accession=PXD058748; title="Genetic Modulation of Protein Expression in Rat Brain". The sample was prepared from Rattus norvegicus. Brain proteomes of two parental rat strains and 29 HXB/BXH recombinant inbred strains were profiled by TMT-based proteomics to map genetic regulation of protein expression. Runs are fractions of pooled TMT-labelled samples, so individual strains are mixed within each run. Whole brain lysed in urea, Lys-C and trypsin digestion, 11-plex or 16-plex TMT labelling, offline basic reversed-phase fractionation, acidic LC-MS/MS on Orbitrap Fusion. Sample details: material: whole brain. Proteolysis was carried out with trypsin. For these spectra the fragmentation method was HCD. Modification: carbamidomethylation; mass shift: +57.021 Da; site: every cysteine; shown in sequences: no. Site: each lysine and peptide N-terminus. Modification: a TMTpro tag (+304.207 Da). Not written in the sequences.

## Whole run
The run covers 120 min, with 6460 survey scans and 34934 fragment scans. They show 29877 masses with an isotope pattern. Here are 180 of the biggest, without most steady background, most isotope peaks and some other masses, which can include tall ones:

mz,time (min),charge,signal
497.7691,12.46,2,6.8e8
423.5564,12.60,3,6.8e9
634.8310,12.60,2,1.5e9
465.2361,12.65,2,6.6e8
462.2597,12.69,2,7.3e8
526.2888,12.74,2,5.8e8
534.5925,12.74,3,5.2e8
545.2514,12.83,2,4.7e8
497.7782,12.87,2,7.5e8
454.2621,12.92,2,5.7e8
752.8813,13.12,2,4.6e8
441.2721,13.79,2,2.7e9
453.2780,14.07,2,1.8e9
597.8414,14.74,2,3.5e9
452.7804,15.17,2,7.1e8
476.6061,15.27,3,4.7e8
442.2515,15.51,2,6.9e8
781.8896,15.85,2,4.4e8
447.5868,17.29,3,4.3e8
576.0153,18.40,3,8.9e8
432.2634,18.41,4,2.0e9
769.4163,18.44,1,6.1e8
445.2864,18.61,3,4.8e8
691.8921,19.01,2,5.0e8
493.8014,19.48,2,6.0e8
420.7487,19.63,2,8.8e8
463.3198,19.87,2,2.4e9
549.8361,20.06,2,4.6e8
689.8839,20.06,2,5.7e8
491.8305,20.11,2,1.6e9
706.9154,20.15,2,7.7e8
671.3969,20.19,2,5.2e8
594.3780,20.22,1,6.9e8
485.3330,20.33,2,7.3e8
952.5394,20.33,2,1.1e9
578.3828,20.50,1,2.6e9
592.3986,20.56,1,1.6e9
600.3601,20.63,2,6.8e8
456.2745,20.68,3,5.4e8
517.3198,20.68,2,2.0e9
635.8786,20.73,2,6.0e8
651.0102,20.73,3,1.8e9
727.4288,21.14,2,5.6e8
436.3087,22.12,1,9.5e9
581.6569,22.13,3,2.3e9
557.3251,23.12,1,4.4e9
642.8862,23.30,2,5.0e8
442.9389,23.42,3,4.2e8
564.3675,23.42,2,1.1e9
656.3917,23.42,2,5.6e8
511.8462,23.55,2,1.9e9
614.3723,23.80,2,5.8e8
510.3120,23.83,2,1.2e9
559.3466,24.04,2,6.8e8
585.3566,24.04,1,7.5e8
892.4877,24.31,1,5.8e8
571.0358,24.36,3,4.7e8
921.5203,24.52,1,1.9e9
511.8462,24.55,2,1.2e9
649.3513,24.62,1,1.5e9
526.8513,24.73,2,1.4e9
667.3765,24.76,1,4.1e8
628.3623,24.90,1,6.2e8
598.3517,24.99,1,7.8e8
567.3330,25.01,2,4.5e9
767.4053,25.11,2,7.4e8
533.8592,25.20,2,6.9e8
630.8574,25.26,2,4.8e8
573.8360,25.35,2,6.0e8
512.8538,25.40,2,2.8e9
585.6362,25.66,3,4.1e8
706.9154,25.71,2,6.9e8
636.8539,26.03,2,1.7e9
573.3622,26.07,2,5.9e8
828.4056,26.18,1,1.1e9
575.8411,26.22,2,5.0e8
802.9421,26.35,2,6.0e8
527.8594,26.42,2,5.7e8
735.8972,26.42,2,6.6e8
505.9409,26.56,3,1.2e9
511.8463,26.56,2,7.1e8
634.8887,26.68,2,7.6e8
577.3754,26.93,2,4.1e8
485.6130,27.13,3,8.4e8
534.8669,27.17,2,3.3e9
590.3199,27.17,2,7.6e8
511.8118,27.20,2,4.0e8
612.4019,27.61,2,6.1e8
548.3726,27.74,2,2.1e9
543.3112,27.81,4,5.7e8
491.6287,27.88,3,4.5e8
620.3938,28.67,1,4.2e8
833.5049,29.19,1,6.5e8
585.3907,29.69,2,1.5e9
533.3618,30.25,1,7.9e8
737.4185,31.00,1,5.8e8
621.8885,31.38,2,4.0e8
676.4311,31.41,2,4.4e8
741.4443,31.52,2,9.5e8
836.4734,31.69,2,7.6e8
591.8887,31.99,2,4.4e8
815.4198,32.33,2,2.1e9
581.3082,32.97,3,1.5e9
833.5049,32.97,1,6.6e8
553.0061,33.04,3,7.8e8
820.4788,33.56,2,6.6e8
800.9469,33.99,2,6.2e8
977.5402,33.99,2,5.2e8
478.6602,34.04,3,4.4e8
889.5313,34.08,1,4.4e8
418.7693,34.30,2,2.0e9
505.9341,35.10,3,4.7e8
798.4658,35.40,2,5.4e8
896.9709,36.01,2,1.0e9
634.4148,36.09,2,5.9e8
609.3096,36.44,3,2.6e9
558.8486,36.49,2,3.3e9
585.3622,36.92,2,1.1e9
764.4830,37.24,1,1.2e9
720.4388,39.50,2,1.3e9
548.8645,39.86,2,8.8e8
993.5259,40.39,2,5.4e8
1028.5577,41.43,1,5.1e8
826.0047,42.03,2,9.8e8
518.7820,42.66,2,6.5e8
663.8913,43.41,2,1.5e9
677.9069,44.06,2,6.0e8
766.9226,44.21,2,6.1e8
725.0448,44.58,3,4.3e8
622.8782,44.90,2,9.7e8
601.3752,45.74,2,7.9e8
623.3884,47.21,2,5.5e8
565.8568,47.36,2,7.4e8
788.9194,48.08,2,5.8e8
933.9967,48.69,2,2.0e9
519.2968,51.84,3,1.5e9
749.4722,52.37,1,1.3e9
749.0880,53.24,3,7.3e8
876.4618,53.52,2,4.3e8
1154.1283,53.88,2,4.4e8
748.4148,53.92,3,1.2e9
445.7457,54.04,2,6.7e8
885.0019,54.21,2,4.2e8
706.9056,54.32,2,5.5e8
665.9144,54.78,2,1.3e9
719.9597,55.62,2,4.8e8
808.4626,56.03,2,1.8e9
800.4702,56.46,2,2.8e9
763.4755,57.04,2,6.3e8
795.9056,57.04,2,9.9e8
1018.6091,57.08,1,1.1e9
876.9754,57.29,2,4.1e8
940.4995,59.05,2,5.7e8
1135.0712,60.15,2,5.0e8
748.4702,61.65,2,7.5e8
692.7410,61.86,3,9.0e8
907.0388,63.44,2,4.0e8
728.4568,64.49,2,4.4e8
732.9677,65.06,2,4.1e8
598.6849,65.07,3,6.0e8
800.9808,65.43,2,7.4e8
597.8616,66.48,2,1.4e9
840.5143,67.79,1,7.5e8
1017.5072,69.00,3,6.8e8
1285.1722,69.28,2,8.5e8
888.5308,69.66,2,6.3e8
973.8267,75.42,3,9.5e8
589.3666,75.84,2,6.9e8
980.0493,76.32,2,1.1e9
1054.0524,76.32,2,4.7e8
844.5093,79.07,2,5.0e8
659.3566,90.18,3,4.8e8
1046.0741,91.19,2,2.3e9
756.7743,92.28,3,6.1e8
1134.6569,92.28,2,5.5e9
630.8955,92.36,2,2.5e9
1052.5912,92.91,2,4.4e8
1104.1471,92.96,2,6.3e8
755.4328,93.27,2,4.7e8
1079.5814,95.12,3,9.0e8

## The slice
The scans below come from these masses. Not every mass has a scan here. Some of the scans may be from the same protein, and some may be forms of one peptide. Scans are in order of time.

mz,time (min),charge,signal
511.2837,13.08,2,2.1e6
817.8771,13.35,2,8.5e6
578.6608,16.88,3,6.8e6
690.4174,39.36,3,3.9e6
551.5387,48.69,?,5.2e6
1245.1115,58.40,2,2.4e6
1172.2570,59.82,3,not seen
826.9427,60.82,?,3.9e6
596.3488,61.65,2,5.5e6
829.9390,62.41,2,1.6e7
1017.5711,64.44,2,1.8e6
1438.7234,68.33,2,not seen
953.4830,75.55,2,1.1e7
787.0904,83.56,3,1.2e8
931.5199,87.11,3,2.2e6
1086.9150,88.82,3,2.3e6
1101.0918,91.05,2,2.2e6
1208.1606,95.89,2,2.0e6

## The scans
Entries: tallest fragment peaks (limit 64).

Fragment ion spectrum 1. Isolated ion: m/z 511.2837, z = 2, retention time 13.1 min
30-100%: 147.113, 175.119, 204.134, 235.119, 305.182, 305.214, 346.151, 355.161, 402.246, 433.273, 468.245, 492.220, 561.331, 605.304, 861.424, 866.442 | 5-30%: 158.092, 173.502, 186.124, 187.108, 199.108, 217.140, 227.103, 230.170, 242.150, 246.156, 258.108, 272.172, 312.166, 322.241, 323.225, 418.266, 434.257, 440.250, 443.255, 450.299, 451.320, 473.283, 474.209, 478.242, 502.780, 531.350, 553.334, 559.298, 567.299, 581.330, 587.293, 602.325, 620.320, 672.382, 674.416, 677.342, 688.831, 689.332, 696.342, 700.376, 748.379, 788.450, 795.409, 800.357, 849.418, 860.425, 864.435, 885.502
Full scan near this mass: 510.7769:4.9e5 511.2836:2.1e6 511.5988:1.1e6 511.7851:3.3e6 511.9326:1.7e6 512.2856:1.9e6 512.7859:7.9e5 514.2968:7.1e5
Top candidate: AEDGAVR (40%) / anything else (60%)
Source protein: 55 kDa erythrocyte membrane protein (Mpp1, Q6F6B2), if the peptide is right
Peak assignments: 158.092 = y1-NH3, 175.119 = y1, 305.214 = cleaved tag, 402.246 = y4, 620.320 = b3, 677.342 = b4, 748.379 = b5

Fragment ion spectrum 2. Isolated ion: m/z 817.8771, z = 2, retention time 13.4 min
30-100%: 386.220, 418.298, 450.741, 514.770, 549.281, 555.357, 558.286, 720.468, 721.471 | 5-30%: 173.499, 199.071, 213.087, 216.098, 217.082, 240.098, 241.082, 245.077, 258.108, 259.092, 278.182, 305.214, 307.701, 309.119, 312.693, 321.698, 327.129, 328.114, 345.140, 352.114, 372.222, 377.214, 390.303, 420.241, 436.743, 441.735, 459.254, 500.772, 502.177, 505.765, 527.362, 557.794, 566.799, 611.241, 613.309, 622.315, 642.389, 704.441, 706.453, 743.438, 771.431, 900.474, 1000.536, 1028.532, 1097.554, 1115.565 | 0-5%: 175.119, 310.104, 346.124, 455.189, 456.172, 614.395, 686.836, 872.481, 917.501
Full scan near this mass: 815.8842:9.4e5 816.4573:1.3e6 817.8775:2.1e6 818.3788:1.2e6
Top candidate: IHSEEQSQEED (99%)
Source protein: Zinc finger protein 37 (Zfp37, A0A8I6AAE9)
Peak assignments: 199.071 = internal SE-H2O, 216.098 = internal QS, 217.082 = internal SE, 240.098 = internal EQ-H2O, 241.082 = internal EE-H2O, 245.077 = y2-H2O, 258.108 = internal EQ, 259.092 = internal EE, 305.214 = cleaved tag, 327.129 = internal EQS-H2O, 328.114 = internal SEE-H2O, 345.140 = internal EQS, 346.124 = internal SEE, 390.303 = a1, 418.298 = b1, 441.735 = b5-H2O^2, 450.741 = b5^2, 502.177 = y4-H2O, 505.765 = b6-H2O^2, 514.770 = b6^2, 527.362 = a2, 549.281 = b7-H2O^2, 555.357 = b2, 558.286 = b7^2, 613.309 = b8-H2O^2, 614.395 = a3, 622.315 = b8^2, 642.389 = b3, 686.836 = b9^2, 743.438 = a4, 771.431 = b4, 872.481 = a5, 900.474 = b5, 1000.536 = a6, 1028.532 = b6, 1097.554 = b7-H2O, 1115.565 = b7

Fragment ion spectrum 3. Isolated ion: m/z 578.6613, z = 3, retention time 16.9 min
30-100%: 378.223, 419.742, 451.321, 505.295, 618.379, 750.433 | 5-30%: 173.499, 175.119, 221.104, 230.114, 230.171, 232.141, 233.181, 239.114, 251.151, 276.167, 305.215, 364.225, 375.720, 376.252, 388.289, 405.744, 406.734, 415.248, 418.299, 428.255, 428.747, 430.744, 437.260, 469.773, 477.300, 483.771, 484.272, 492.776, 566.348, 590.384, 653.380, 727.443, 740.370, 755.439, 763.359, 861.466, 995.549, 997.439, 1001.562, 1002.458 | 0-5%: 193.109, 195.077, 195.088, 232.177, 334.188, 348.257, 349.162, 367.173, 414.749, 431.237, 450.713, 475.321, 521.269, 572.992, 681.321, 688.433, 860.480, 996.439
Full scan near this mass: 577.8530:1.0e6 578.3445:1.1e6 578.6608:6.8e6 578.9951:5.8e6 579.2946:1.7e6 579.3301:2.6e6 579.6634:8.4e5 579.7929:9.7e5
Top candidate: AEIHTQPSDK (99%)
Source protein: Integrin subunit alpha 6 (Itga6, G3V667)
Peak assignments: 221.104 = internal HT-H2O, 230.114 = internal TQ, 239.114 = internal HT, 251.151 = internal IH, 305.215 = cleaved tag, 348.257 = a1, 349.162 = internal HTQ-H2O, 367.173 = internal HTQ, 375.720 = y4^2, 376.252 = b1, 378.223 = b4^2, 419.742 = b5-H2O^2, 428.747 = b5^2, 430.744 = y5-H2O^2, 431.237 = y5-NH3^2, 451.321 = y1, 477.300 = a2, 483.771 = b6-H2O^2, 484.272 = b6-H2O^2+i, 492.776 = b6^2, 505.295 = b2, 566.348 = y2, 572.992 = precursor-NH3^3, 590.384 = a3, 618.379 = b3, 653.380 = y3, 727.443 = a4, 750.433 = y4, 755.439 = b4, 860.480 = y5-H2O, 861.466 = y5-NH3

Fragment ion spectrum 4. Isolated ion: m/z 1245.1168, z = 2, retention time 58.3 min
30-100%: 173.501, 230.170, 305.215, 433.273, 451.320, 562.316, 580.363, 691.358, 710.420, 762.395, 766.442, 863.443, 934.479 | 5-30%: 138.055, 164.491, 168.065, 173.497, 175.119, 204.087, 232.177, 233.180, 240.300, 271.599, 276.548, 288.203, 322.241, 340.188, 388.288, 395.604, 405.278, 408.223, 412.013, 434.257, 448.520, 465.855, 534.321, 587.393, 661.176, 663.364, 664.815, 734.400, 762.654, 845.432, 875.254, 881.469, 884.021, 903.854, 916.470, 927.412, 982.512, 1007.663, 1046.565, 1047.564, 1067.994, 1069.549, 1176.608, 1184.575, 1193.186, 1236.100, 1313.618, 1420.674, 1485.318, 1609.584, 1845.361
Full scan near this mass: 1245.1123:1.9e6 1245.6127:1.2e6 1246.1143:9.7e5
Top candidate: QEEATALEEDSTDWEK (99%)
Source protein: Synapse-associated protein 1 (Syap1, A6K2N4)
Peak assignments: 305.215 = cleaved tag, 405.278 = a1, 433.273 = b1, 451.320 = y1, 534.321 = a2, 562.316 = b2, 580.363 = y2, 663.364 = a3, 691.358 = b3, 734.400 = a4, 762.395 = b4, 766.442 = y3, 845.432 = b5-H2O, 863.443 = b5, 881.469 = y4, 916.470 = b6-H2O, 934.479 = b6, 982.512 = y5, 1047.564 = b7, 1069.549 = y6, 1176.608 = b8, 1184.575 = y7, 1236.100 = precursor-H2O^2, 1313.618 = y8, 1420.674 = b10

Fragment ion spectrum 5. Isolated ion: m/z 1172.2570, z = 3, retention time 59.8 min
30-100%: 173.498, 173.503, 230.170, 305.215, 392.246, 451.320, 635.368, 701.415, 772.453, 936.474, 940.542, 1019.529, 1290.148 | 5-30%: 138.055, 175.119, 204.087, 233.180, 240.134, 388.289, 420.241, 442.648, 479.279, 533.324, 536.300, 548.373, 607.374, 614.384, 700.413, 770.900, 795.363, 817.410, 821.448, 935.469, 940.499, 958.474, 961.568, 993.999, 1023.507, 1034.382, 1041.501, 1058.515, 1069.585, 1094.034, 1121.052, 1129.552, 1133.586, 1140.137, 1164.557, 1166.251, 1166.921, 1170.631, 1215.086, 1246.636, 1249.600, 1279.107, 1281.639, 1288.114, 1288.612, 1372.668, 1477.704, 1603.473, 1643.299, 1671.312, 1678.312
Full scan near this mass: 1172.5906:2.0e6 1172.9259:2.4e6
Top candidate: SSGVWDSPELDRNPAAEAASTEPAASYK (99%)
Source protein: Rho guanine nucleotide exchange factor 11 (Arhgef11, Q9ES67)
Peak assignments: 240.134 = internal PAA, 305.215 = cleaved tag, 392.246 = b1, 451.320 = y1, 479.279 = b2, 536.300 = b3, 607.374 = a4, 614.384 = y2, 635.368 = b4, 701.415 = y3, 772.453 = y4, 817.410 = b12^2, 821.448 = b5, 936.474 = b6, 940.542 = y6, 958.474 = b15^2, 993.999 = b16^2, 1019.529 = y17^2, 1023.507 = b7, 1058.515 = b17^2, 1069.585 = y7, 1094.034 = b18^2, 1129.552 = b19^2, 1133.586 = y19^2, 1164.557 = b20-NH3^2, 1166.251 = precursor-H2O^3, 1170.631 = y8, 1215.086 = b21-NH3^2, 1246.636 = y21^2, 1249.600 = b9, 1279.107 = b22-H2O^2, 1281.639 = y22-NH3^2, 1288.114 = b22^2, 1288.612 = b22^2+i, 1290.148 = y22^2, 1477.704 = b11

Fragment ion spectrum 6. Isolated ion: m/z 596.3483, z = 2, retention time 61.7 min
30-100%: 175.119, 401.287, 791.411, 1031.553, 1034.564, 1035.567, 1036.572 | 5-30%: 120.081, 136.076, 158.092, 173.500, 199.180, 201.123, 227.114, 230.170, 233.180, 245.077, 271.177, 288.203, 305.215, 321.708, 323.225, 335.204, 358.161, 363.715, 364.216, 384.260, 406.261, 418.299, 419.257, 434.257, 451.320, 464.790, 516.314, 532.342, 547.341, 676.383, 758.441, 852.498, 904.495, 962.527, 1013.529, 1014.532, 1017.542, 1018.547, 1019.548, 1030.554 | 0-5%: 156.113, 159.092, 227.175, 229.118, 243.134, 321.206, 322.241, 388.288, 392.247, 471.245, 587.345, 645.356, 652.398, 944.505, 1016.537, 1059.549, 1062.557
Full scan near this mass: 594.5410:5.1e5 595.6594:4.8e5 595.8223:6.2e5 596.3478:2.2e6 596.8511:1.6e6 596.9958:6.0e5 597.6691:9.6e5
Top candidate: EIEDLLR (45%) / ELEDLLR (45%)
The I/L forms fit the peaks equally well.
Source protein: Chromodomain-helicase-DNA-binding protein 8 (Chd8, Q9JIX5) (or a close relative)
Peak assignments (first sequence): 158.092 = y1-NH3, 175.119 = y1, 199.180 = internal LL-CO, 201.123 = internal DL-CO, 227.175 = internal LL, 229.118 = internal DL, 243.134 = internal IE, 245.077 = internal ED, 271.177 = y2-NH3, 288.203 = y2, 305.215 = cleaved tag, 358.161 = internal IED, 384.260 = y3-NH3, 401.287 = y3, 406.261 = a1, 434.257 = b1, 471.245 = internal IEDL, 516.314 = y4, 547.341 = b2, 587.345 = precursor-H2O^2, 645.356 = y5, 676.383 = b3, 758.441 = y6, 791.411 = b4, 904.495 = b5

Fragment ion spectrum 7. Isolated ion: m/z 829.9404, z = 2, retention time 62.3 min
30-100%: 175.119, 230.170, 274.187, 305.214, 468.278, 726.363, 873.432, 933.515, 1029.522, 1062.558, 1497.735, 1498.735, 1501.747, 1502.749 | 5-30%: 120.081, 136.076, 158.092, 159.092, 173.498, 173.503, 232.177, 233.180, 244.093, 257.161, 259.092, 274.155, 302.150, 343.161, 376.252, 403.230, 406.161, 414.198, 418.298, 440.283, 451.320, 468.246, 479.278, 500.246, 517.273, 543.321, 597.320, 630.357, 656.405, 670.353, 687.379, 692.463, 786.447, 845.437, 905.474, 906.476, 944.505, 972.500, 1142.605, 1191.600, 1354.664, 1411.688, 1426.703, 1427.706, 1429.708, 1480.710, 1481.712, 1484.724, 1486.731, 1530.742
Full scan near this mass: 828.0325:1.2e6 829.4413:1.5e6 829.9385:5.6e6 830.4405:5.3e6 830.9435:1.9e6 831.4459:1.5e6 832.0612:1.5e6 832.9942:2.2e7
Top candidate: YEEFVGLNEVR (99%)
Source protein: Mitochondrial potassium channel (Ccdc51, Q5PPN7)
Peak assignments: 120.081 = imm(F), 136.076 = imm(Y), 158.092 = y1-NH3, 175.119 = y1, 244.093 = internal NE, 257.161 = y2-NH3, 259.092 = internal EE, 274.187 = y2, 305.214 = cleaved tag, 343.161 = internal NEV, 403.230 = y3, 406.161 = internal EEF, 414.198 = internal GLNE, 440.283 = a1, 468.278 = b1, 500.246 = y4-NH3, 517.273 = y4, 597.320 = b2, 630.357 = y5, 670.353 = y6-NH3, 687.379 = y6, 726.363 = b3, 786.447 = y7, 845.437 = a4, 873.432 = b4, 933.515 = y8, 944.505 = a5, 972.500 = b5, 1029.522 = b6, 1062.558 = y9, 1142.605 = b7, 1191.600 = y10

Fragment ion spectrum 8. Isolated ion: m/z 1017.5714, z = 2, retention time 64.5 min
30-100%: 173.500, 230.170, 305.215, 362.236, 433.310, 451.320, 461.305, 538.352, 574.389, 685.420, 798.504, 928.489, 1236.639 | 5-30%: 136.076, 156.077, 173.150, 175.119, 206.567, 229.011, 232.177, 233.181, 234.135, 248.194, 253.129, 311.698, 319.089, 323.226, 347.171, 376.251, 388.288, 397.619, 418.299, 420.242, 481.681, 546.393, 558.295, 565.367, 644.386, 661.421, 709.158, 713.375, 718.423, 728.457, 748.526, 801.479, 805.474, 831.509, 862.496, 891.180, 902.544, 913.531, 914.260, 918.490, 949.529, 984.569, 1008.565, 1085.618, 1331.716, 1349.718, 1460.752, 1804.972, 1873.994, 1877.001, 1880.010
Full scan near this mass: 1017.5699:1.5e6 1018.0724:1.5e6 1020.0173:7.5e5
Top candidate: GVISGSGSTADLFSK (99%)
Source protein: Serine/arginine repetitive matrix 4 (Srrm4, F1M2T7)
Peak assignments: 305.215 = cleaved tag, 362.236 = b1, 433.310 = a2, 451.320 = y1, 461.305 = b2, 538.352 = y2, 546.393 = a3, 574.389 = b3, 661.421 = b4, 685.420 = y3, 798.504 = y4, 805.474 = b6, 862.496 = b7, 913.531 = y5, 949.529 = b8, 984.569 = y6, 1008.565 = precursor-H2O^2, 1085.618 = y7, 1236.639 = b11, 1331.716 = b12-H2O, 1349.718 = b12, 1460.752 = y12

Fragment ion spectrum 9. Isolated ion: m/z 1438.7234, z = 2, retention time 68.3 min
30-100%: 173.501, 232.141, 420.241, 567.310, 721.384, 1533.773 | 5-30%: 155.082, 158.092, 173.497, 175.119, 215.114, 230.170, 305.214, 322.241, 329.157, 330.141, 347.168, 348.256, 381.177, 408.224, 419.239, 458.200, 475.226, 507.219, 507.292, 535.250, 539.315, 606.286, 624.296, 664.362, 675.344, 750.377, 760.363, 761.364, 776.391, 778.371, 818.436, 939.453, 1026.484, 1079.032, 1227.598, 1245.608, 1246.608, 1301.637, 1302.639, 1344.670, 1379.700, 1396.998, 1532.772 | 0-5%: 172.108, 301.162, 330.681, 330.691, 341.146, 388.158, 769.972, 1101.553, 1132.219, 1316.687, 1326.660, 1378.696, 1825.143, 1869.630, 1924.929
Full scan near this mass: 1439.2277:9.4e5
Top candidate: DFPGPPGEGSVPGPGVVSYTTVQDGR (99%)
Source protein: Erythrocyte membrane protein band 4.1-like 2 (Epb41l2, A0A0G2K162)
Peak assignments: 155.082 = internal PG, 158.092 = y1-NH3, 175.119 = y1, 215.114 = y2-NH3, 232.141 = y2, 305.214 = cleaved tag, 329.157 = y3-H2O, 330.141 = y3-NH3, 341.146 = internal PGEG, 347.168 = y3, 381.177 = internal PPGE, 408.224 = internal PGPGV, 420.241 = b1, 458.200 = y4-NH3, 475.226 = y4, 507.292 = internal PGPGVV, 535.250 = internal PGPPGE, 539.315 = a2, 567.310 = b2, 664.362 = b3, 675.344 = y6, 721.384 = b4, 776.391 = y7, 818.436 = b5, 939.453 = y8, 1026.484 = y9, 1101.553 = b8, 1227.598 = b10-H2O, 1245.608 = b10, 1316.687 = a11, 1326.660 = b11-H2O, 1344.670 = b11, 1378.696 = y13, 1532.772 = y15, 1533.773 = y15+i

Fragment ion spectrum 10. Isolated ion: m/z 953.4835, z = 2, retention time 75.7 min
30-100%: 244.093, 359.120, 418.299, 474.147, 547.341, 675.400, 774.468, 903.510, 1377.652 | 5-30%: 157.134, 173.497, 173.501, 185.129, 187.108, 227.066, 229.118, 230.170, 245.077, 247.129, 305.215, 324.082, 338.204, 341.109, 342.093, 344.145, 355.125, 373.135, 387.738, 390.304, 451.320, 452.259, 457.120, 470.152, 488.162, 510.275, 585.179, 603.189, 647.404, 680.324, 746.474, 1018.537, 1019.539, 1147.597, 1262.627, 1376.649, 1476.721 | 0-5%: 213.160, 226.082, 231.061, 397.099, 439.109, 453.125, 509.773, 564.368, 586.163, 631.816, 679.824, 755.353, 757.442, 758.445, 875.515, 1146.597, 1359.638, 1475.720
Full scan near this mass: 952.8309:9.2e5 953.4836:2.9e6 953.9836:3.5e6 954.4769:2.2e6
Top candidate: LEQVEDQDDVIALD (99%)
Source protein: SUMO-activating enzyme subunit 2 (Uba2, B1WC32)
Peak assignments: 157.134 = internal IA-CO, 185.129 = internal IA, 213.160 = internal VI, 227.066 = internal ED-H2O, 229.118 = y2-H2O, 231.061 = internal DD, 244.093 = internal DQ, 245.077 = internal ED, 247.129 = y2, 305.215 = cleaved tag, 344.145 = internal VED, 355.125 = internal EDQ-H2O, 359.120 = internal DQD, 373.135 = internal EDQ, 390.304 = a1, 418.299 = b1, 474.147 = internal DQDD, 488.162 = internal EDQD, 547.341 = b2, 647.404 = a3, 675.400 = b3, 746.474 = a4, 757.442 = b4-NH3, 774.468 = b4, 875.515 = a5, 903.510 = b5, 1018.537 = b6, 1019.539 = b6+i, 1146.597 = b7, 1147.597 = b7+i, 1359.638 = y12, 1376.649 = b9, 1475.720 = b10

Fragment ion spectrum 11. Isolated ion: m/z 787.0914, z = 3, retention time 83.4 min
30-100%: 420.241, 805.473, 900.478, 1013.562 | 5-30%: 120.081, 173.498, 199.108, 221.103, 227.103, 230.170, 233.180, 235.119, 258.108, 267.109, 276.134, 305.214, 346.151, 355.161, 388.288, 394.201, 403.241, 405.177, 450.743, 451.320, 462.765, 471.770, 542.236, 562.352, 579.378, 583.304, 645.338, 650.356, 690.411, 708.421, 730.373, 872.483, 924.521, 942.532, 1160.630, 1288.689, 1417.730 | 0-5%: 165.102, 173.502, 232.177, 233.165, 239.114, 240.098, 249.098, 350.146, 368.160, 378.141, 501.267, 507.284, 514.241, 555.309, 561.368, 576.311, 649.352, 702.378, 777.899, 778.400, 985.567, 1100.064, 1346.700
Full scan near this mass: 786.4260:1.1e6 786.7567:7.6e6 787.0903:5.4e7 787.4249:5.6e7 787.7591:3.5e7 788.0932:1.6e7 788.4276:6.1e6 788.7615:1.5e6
Top candidate: DYFGLIFQEHPEQK (99%)
Source protein: Erythrocyte membrane protein band 4.1-like 2 (Epb41l2, A0A0G2K162)
Peak assignments: 120.081 = imm(F), 199.108 = internal PE-CO, 227.103 = internal PE, 235.119 = internal HP, 239.114 = internal EH-CO, 240.098 = internal QE-H2O, 249.098 = internal EH-H2O, 258.108 = internal QE, 267.109 = internal EH, 276.134 = internal FQ, 305.214 = cleaved tag, 355.161 = internal PEQ, 368.160 = internal YFG, 403.241 = y4^2, 405.177 = internal FQE, 420.241 = b1, 451.320 = y1, 462.765 = y5-H2O^2, 471.770 = y5^2, 542.236 = internal FQEH, 555.309 = a2, 561.368 = y2-H2O, 562.352 = y2-NH3, 579.378 = y2, 583.304 = b2, 690.411 = y3-H2O, 702.378 = a3, 708.421 = y3, 730.373 = b3, 777.899 = b10^2, 778.400 = b10^2+i, 805.473 = y4, 872.483 = a5, 900.478 = b5, 924.521 = y5-H2O, 942.532 = y5, 985.567 = a6, 1013.562 = b6, 1160.630 = b7, 1288.689 = b8, 1346.700 = y8, 1417.730 = b9

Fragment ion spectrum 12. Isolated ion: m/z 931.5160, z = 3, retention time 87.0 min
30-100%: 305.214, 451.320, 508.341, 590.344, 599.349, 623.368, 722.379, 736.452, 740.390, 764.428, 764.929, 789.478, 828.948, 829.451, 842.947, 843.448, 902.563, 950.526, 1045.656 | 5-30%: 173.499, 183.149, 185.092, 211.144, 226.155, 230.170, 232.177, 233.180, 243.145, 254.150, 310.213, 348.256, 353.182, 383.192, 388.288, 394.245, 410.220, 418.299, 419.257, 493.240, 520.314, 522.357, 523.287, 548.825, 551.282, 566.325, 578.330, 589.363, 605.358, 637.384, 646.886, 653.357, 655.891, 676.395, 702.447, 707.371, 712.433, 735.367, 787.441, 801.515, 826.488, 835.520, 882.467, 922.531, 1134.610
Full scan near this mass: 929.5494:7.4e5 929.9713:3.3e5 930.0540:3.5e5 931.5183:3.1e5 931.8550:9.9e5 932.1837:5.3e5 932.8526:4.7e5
Top candidate: QTAALLHGTIILDCVNMDAK (99%)
Source protein: Exopolyphosphatase PRUNE1 (Prune1, Q6AYG3)
Peak assignments: 305.214 = cleaved tag, 451.320 = y1, 520.314 = b7^2, 522.357 = y2, 548.825 = b8^2, 590.344 = b9-H2O^2, 599.349 = b9^2, 605.358 = b3, 637.384 = y3, 646.886 = b10-H2O^2, 655.891 = b10^2, 676.395 = b4, 712.433 = b11^2, 789.478 = b5, 826.488 = b13^2, 882.467 = y5, 902.563 = b6

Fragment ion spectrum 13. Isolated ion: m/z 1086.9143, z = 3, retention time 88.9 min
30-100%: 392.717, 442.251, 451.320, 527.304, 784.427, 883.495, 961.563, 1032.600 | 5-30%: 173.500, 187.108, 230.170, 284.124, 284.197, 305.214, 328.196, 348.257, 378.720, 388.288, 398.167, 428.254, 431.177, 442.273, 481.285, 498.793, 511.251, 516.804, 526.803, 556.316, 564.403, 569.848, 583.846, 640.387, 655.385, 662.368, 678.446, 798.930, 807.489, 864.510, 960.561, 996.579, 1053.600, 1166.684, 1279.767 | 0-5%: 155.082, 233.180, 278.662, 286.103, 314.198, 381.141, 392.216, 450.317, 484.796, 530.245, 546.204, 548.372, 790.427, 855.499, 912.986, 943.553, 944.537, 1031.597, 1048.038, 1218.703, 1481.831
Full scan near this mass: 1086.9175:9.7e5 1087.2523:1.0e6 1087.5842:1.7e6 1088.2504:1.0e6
Top candidate: HNVEVLGILSDDVETDSVAPGENLK (99%)
Source protein: G1 to S phase transition 1 (Gspt1, M0RC00)
Peak assignments: 155.082 = internal PG, 187.108 = internal SV, 278.662 = b2^2, 284.124 = internal PGE, 284.197 = internal LGI, 305.214 = cleaved tag, 328.196 = b3^2, 392.717 = b4^2, 398.167 = internal PGEN, 431.177 = internal LSDD, 442.251 = b5^2, 442.273 = b1, 451.320 = y1, 481.285 = y6^2, 498.793 = b6^2, 511.251 = internal PGENL, 516.804 = y7^2, 527.304 = b7^2, 556.316 = b2, 564.403 = y2, 583.846 = b8^2, 640.387 = b9^2, 655.385 = b3, 678.446 = y3, 784.427 = b4, 798.930 = b12^2, 807.489 = y4, 855.499 = a5, 864.510 = y5, 883.495 = b5, 912.986 = b14^2, 943.553 = y6-H2O, 944.537 = y6-NH3, 961.563 = y6, 996.579 = b6, 1032.600 = y7, 1053.600 = b7, 1166.684 = b8, 1218.703 = y9, 1279.767 = b9, 1481.831 = b11

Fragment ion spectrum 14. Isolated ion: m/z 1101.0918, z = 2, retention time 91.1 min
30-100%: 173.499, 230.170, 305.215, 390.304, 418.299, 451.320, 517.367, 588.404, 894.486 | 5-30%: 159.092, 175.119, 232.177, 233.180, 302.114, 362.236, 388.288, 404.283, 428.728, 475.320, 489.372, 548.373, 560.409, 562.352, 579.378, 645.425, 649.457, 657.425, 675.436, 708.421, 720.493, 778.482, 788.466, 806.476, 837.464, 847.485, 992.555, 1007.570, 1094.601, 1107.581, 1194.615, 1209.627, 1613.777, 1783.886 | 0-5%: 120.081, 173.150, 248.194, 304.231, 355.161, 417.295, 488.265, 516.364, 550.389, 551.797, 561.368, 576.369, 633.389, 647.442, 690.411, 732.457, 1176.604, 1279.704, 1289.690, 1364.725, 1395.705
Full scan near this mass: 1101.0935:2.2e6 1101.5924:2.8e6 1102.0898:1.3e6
Top candidate: IVASMWDSLGEEQK (99%)
Source protein: TOX high mobility group box family member 2 (Tox2, Q76IQ7) (or a close relative)
Peak assignments: 159.092 = imm(W), 302.114 = internal WD, 305.215 = cleaved tag, 390.304 = a1, 418.299 = b1, 451.320 = y1, 489.372 = a2, 517.367 = b2, 560.409 = a3, 561.368 = y2-H2O, 562.352 = y2-NH3, 579.378 = y2, 588.404 = b3, 647.442 = a4, 657.425 = b4-H2O, 675.436 = b4, 690.411 = y3-H2O, 708.421 = y3, 778.482 = a5, 788.466 = b5-H2O, 806.476 = b5, 837.464 = y4, 894.486 = y5, 992.555 = b6, 1007.570 = y6, 1094.601 = y7, 1107.581 = b7, 1176.604 = b8-H2O, 1194.615 = b8, 1209.627 = y8, 1289.690 = b9-H2O, 1364.725 = b10, 1395.705 = y9, 1613.777 = y11, 1783.886 = y13

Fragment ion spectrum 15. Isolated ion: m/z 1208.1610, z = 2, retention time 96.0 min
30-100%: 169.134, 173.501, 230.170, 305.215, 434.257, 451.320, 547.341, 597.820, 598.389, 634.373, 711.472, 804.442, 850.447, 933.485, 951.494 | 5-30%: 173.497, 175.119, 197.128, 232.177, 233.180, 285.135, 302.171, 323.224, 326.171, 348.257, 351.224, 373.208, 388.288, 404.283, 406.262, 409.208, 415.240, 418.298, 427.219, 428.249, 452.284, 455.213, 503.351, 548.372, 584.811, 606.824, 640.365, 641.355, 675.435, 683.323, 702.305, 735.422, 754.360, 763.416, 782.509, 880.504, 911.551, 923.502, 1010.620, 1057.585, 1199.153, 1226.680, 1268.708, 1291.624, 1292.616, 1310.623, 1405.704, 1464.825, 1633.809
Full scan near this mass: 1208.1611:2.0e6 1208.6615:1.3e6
Top candidate: EISESTPVEEVEALFK (99%)
Source protein: La ribonucleoprotein 4B (Larp4b, A0A8I6AUI4)
Peak assignments: 169.134 = internal PV-CO, 197.128 = internal PV, 305.215 = cleaved tag, 326.171 = internal PVE, 406.262 = a1, 427.219 = internal TPVE, 434.257 = b1, 451.320 = y1, 455.213 = internal PVEE, 547.341 = b2, 598.389 = y2, 634.373 = b3, 683.323 = internal PVEEVE, 711.472 = y3, 735.422 = a4, 763.416 = b4, 782.509 = y4, 850.447 = b5, 911.551 = y5, 923.502 = a6, 933.485 = b6-H2O, 951.494 = b6, 1010.620 = y6, 1199.153 = precursor-H2O^2, 1268.708 = y8, 1405.704 = b10, 1464.825 = y10, 1633.809 = b12

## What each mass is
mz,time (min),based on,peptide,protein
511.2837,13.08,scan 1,AEDGAVR (only a guess),"Mpp1, if the peptide is right"
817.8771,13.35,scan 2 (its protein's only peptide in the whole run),IHSEEQSQEED,Zfp37 (rests on one peptide)
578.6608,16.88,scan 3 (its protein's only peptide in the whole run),AEIHTQPSDK,Itga6 (rests on one peptide)
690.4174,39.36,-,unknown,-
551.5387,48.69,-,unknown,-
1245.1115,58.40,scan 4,QEEATALEEDSTDWEK,Syap1
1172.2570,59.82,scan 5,SSGVWDSPELDRNPAAEAASTEPAASYK,Arhgef11
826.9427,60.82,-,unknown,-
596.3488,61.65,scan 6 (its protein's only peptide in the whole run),EIEDLLR (I or L uncertain),Chd8 (or a close relative) (rests on one peptide)
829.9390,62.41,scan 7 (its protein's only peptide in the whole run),YEEFVGLNEVR,Ccdc51 (rests on one peptide)
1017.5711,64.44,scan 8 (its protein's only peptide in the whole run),GVISGSGSTADLFSK,Srrm4 (rests on one peptide)
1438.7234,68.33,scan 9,DFPGPPGEGSVPGPGVVSYTTVQDGR,Epb41l2
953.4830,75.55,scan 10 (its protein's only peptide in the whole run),LEQVEDQDDVIALD,Uba2 (rests on one peptide)
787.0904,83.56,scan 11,DYFGLIFQEHPEQK,Epb41l2
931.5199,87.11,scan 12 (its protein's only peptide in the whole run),QTAALLHGTIILDCVNMDAK,Prune1 (rests on one peptide)
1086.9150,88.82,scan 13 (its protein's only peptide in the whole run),HNVEVLGILSDDVETDSVAPGENLK,Gspt1 (rests on one peptide)
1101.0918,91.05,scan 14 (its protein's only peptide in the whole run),IVASMWDSLGEEQK,Tox2 (or a close relative) (rests on one peptide)
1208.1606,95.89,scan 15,EISESTPVEEVEALFK,Larp4b

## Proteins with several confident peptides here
- Scans 9 and 11: 2 peptides of Erythrocyte membrane protein band 4.1-like 2 (Epb41l2, A0A0G2K162). These scans cover residues 252-265 and 561-586 of its 1048 residues.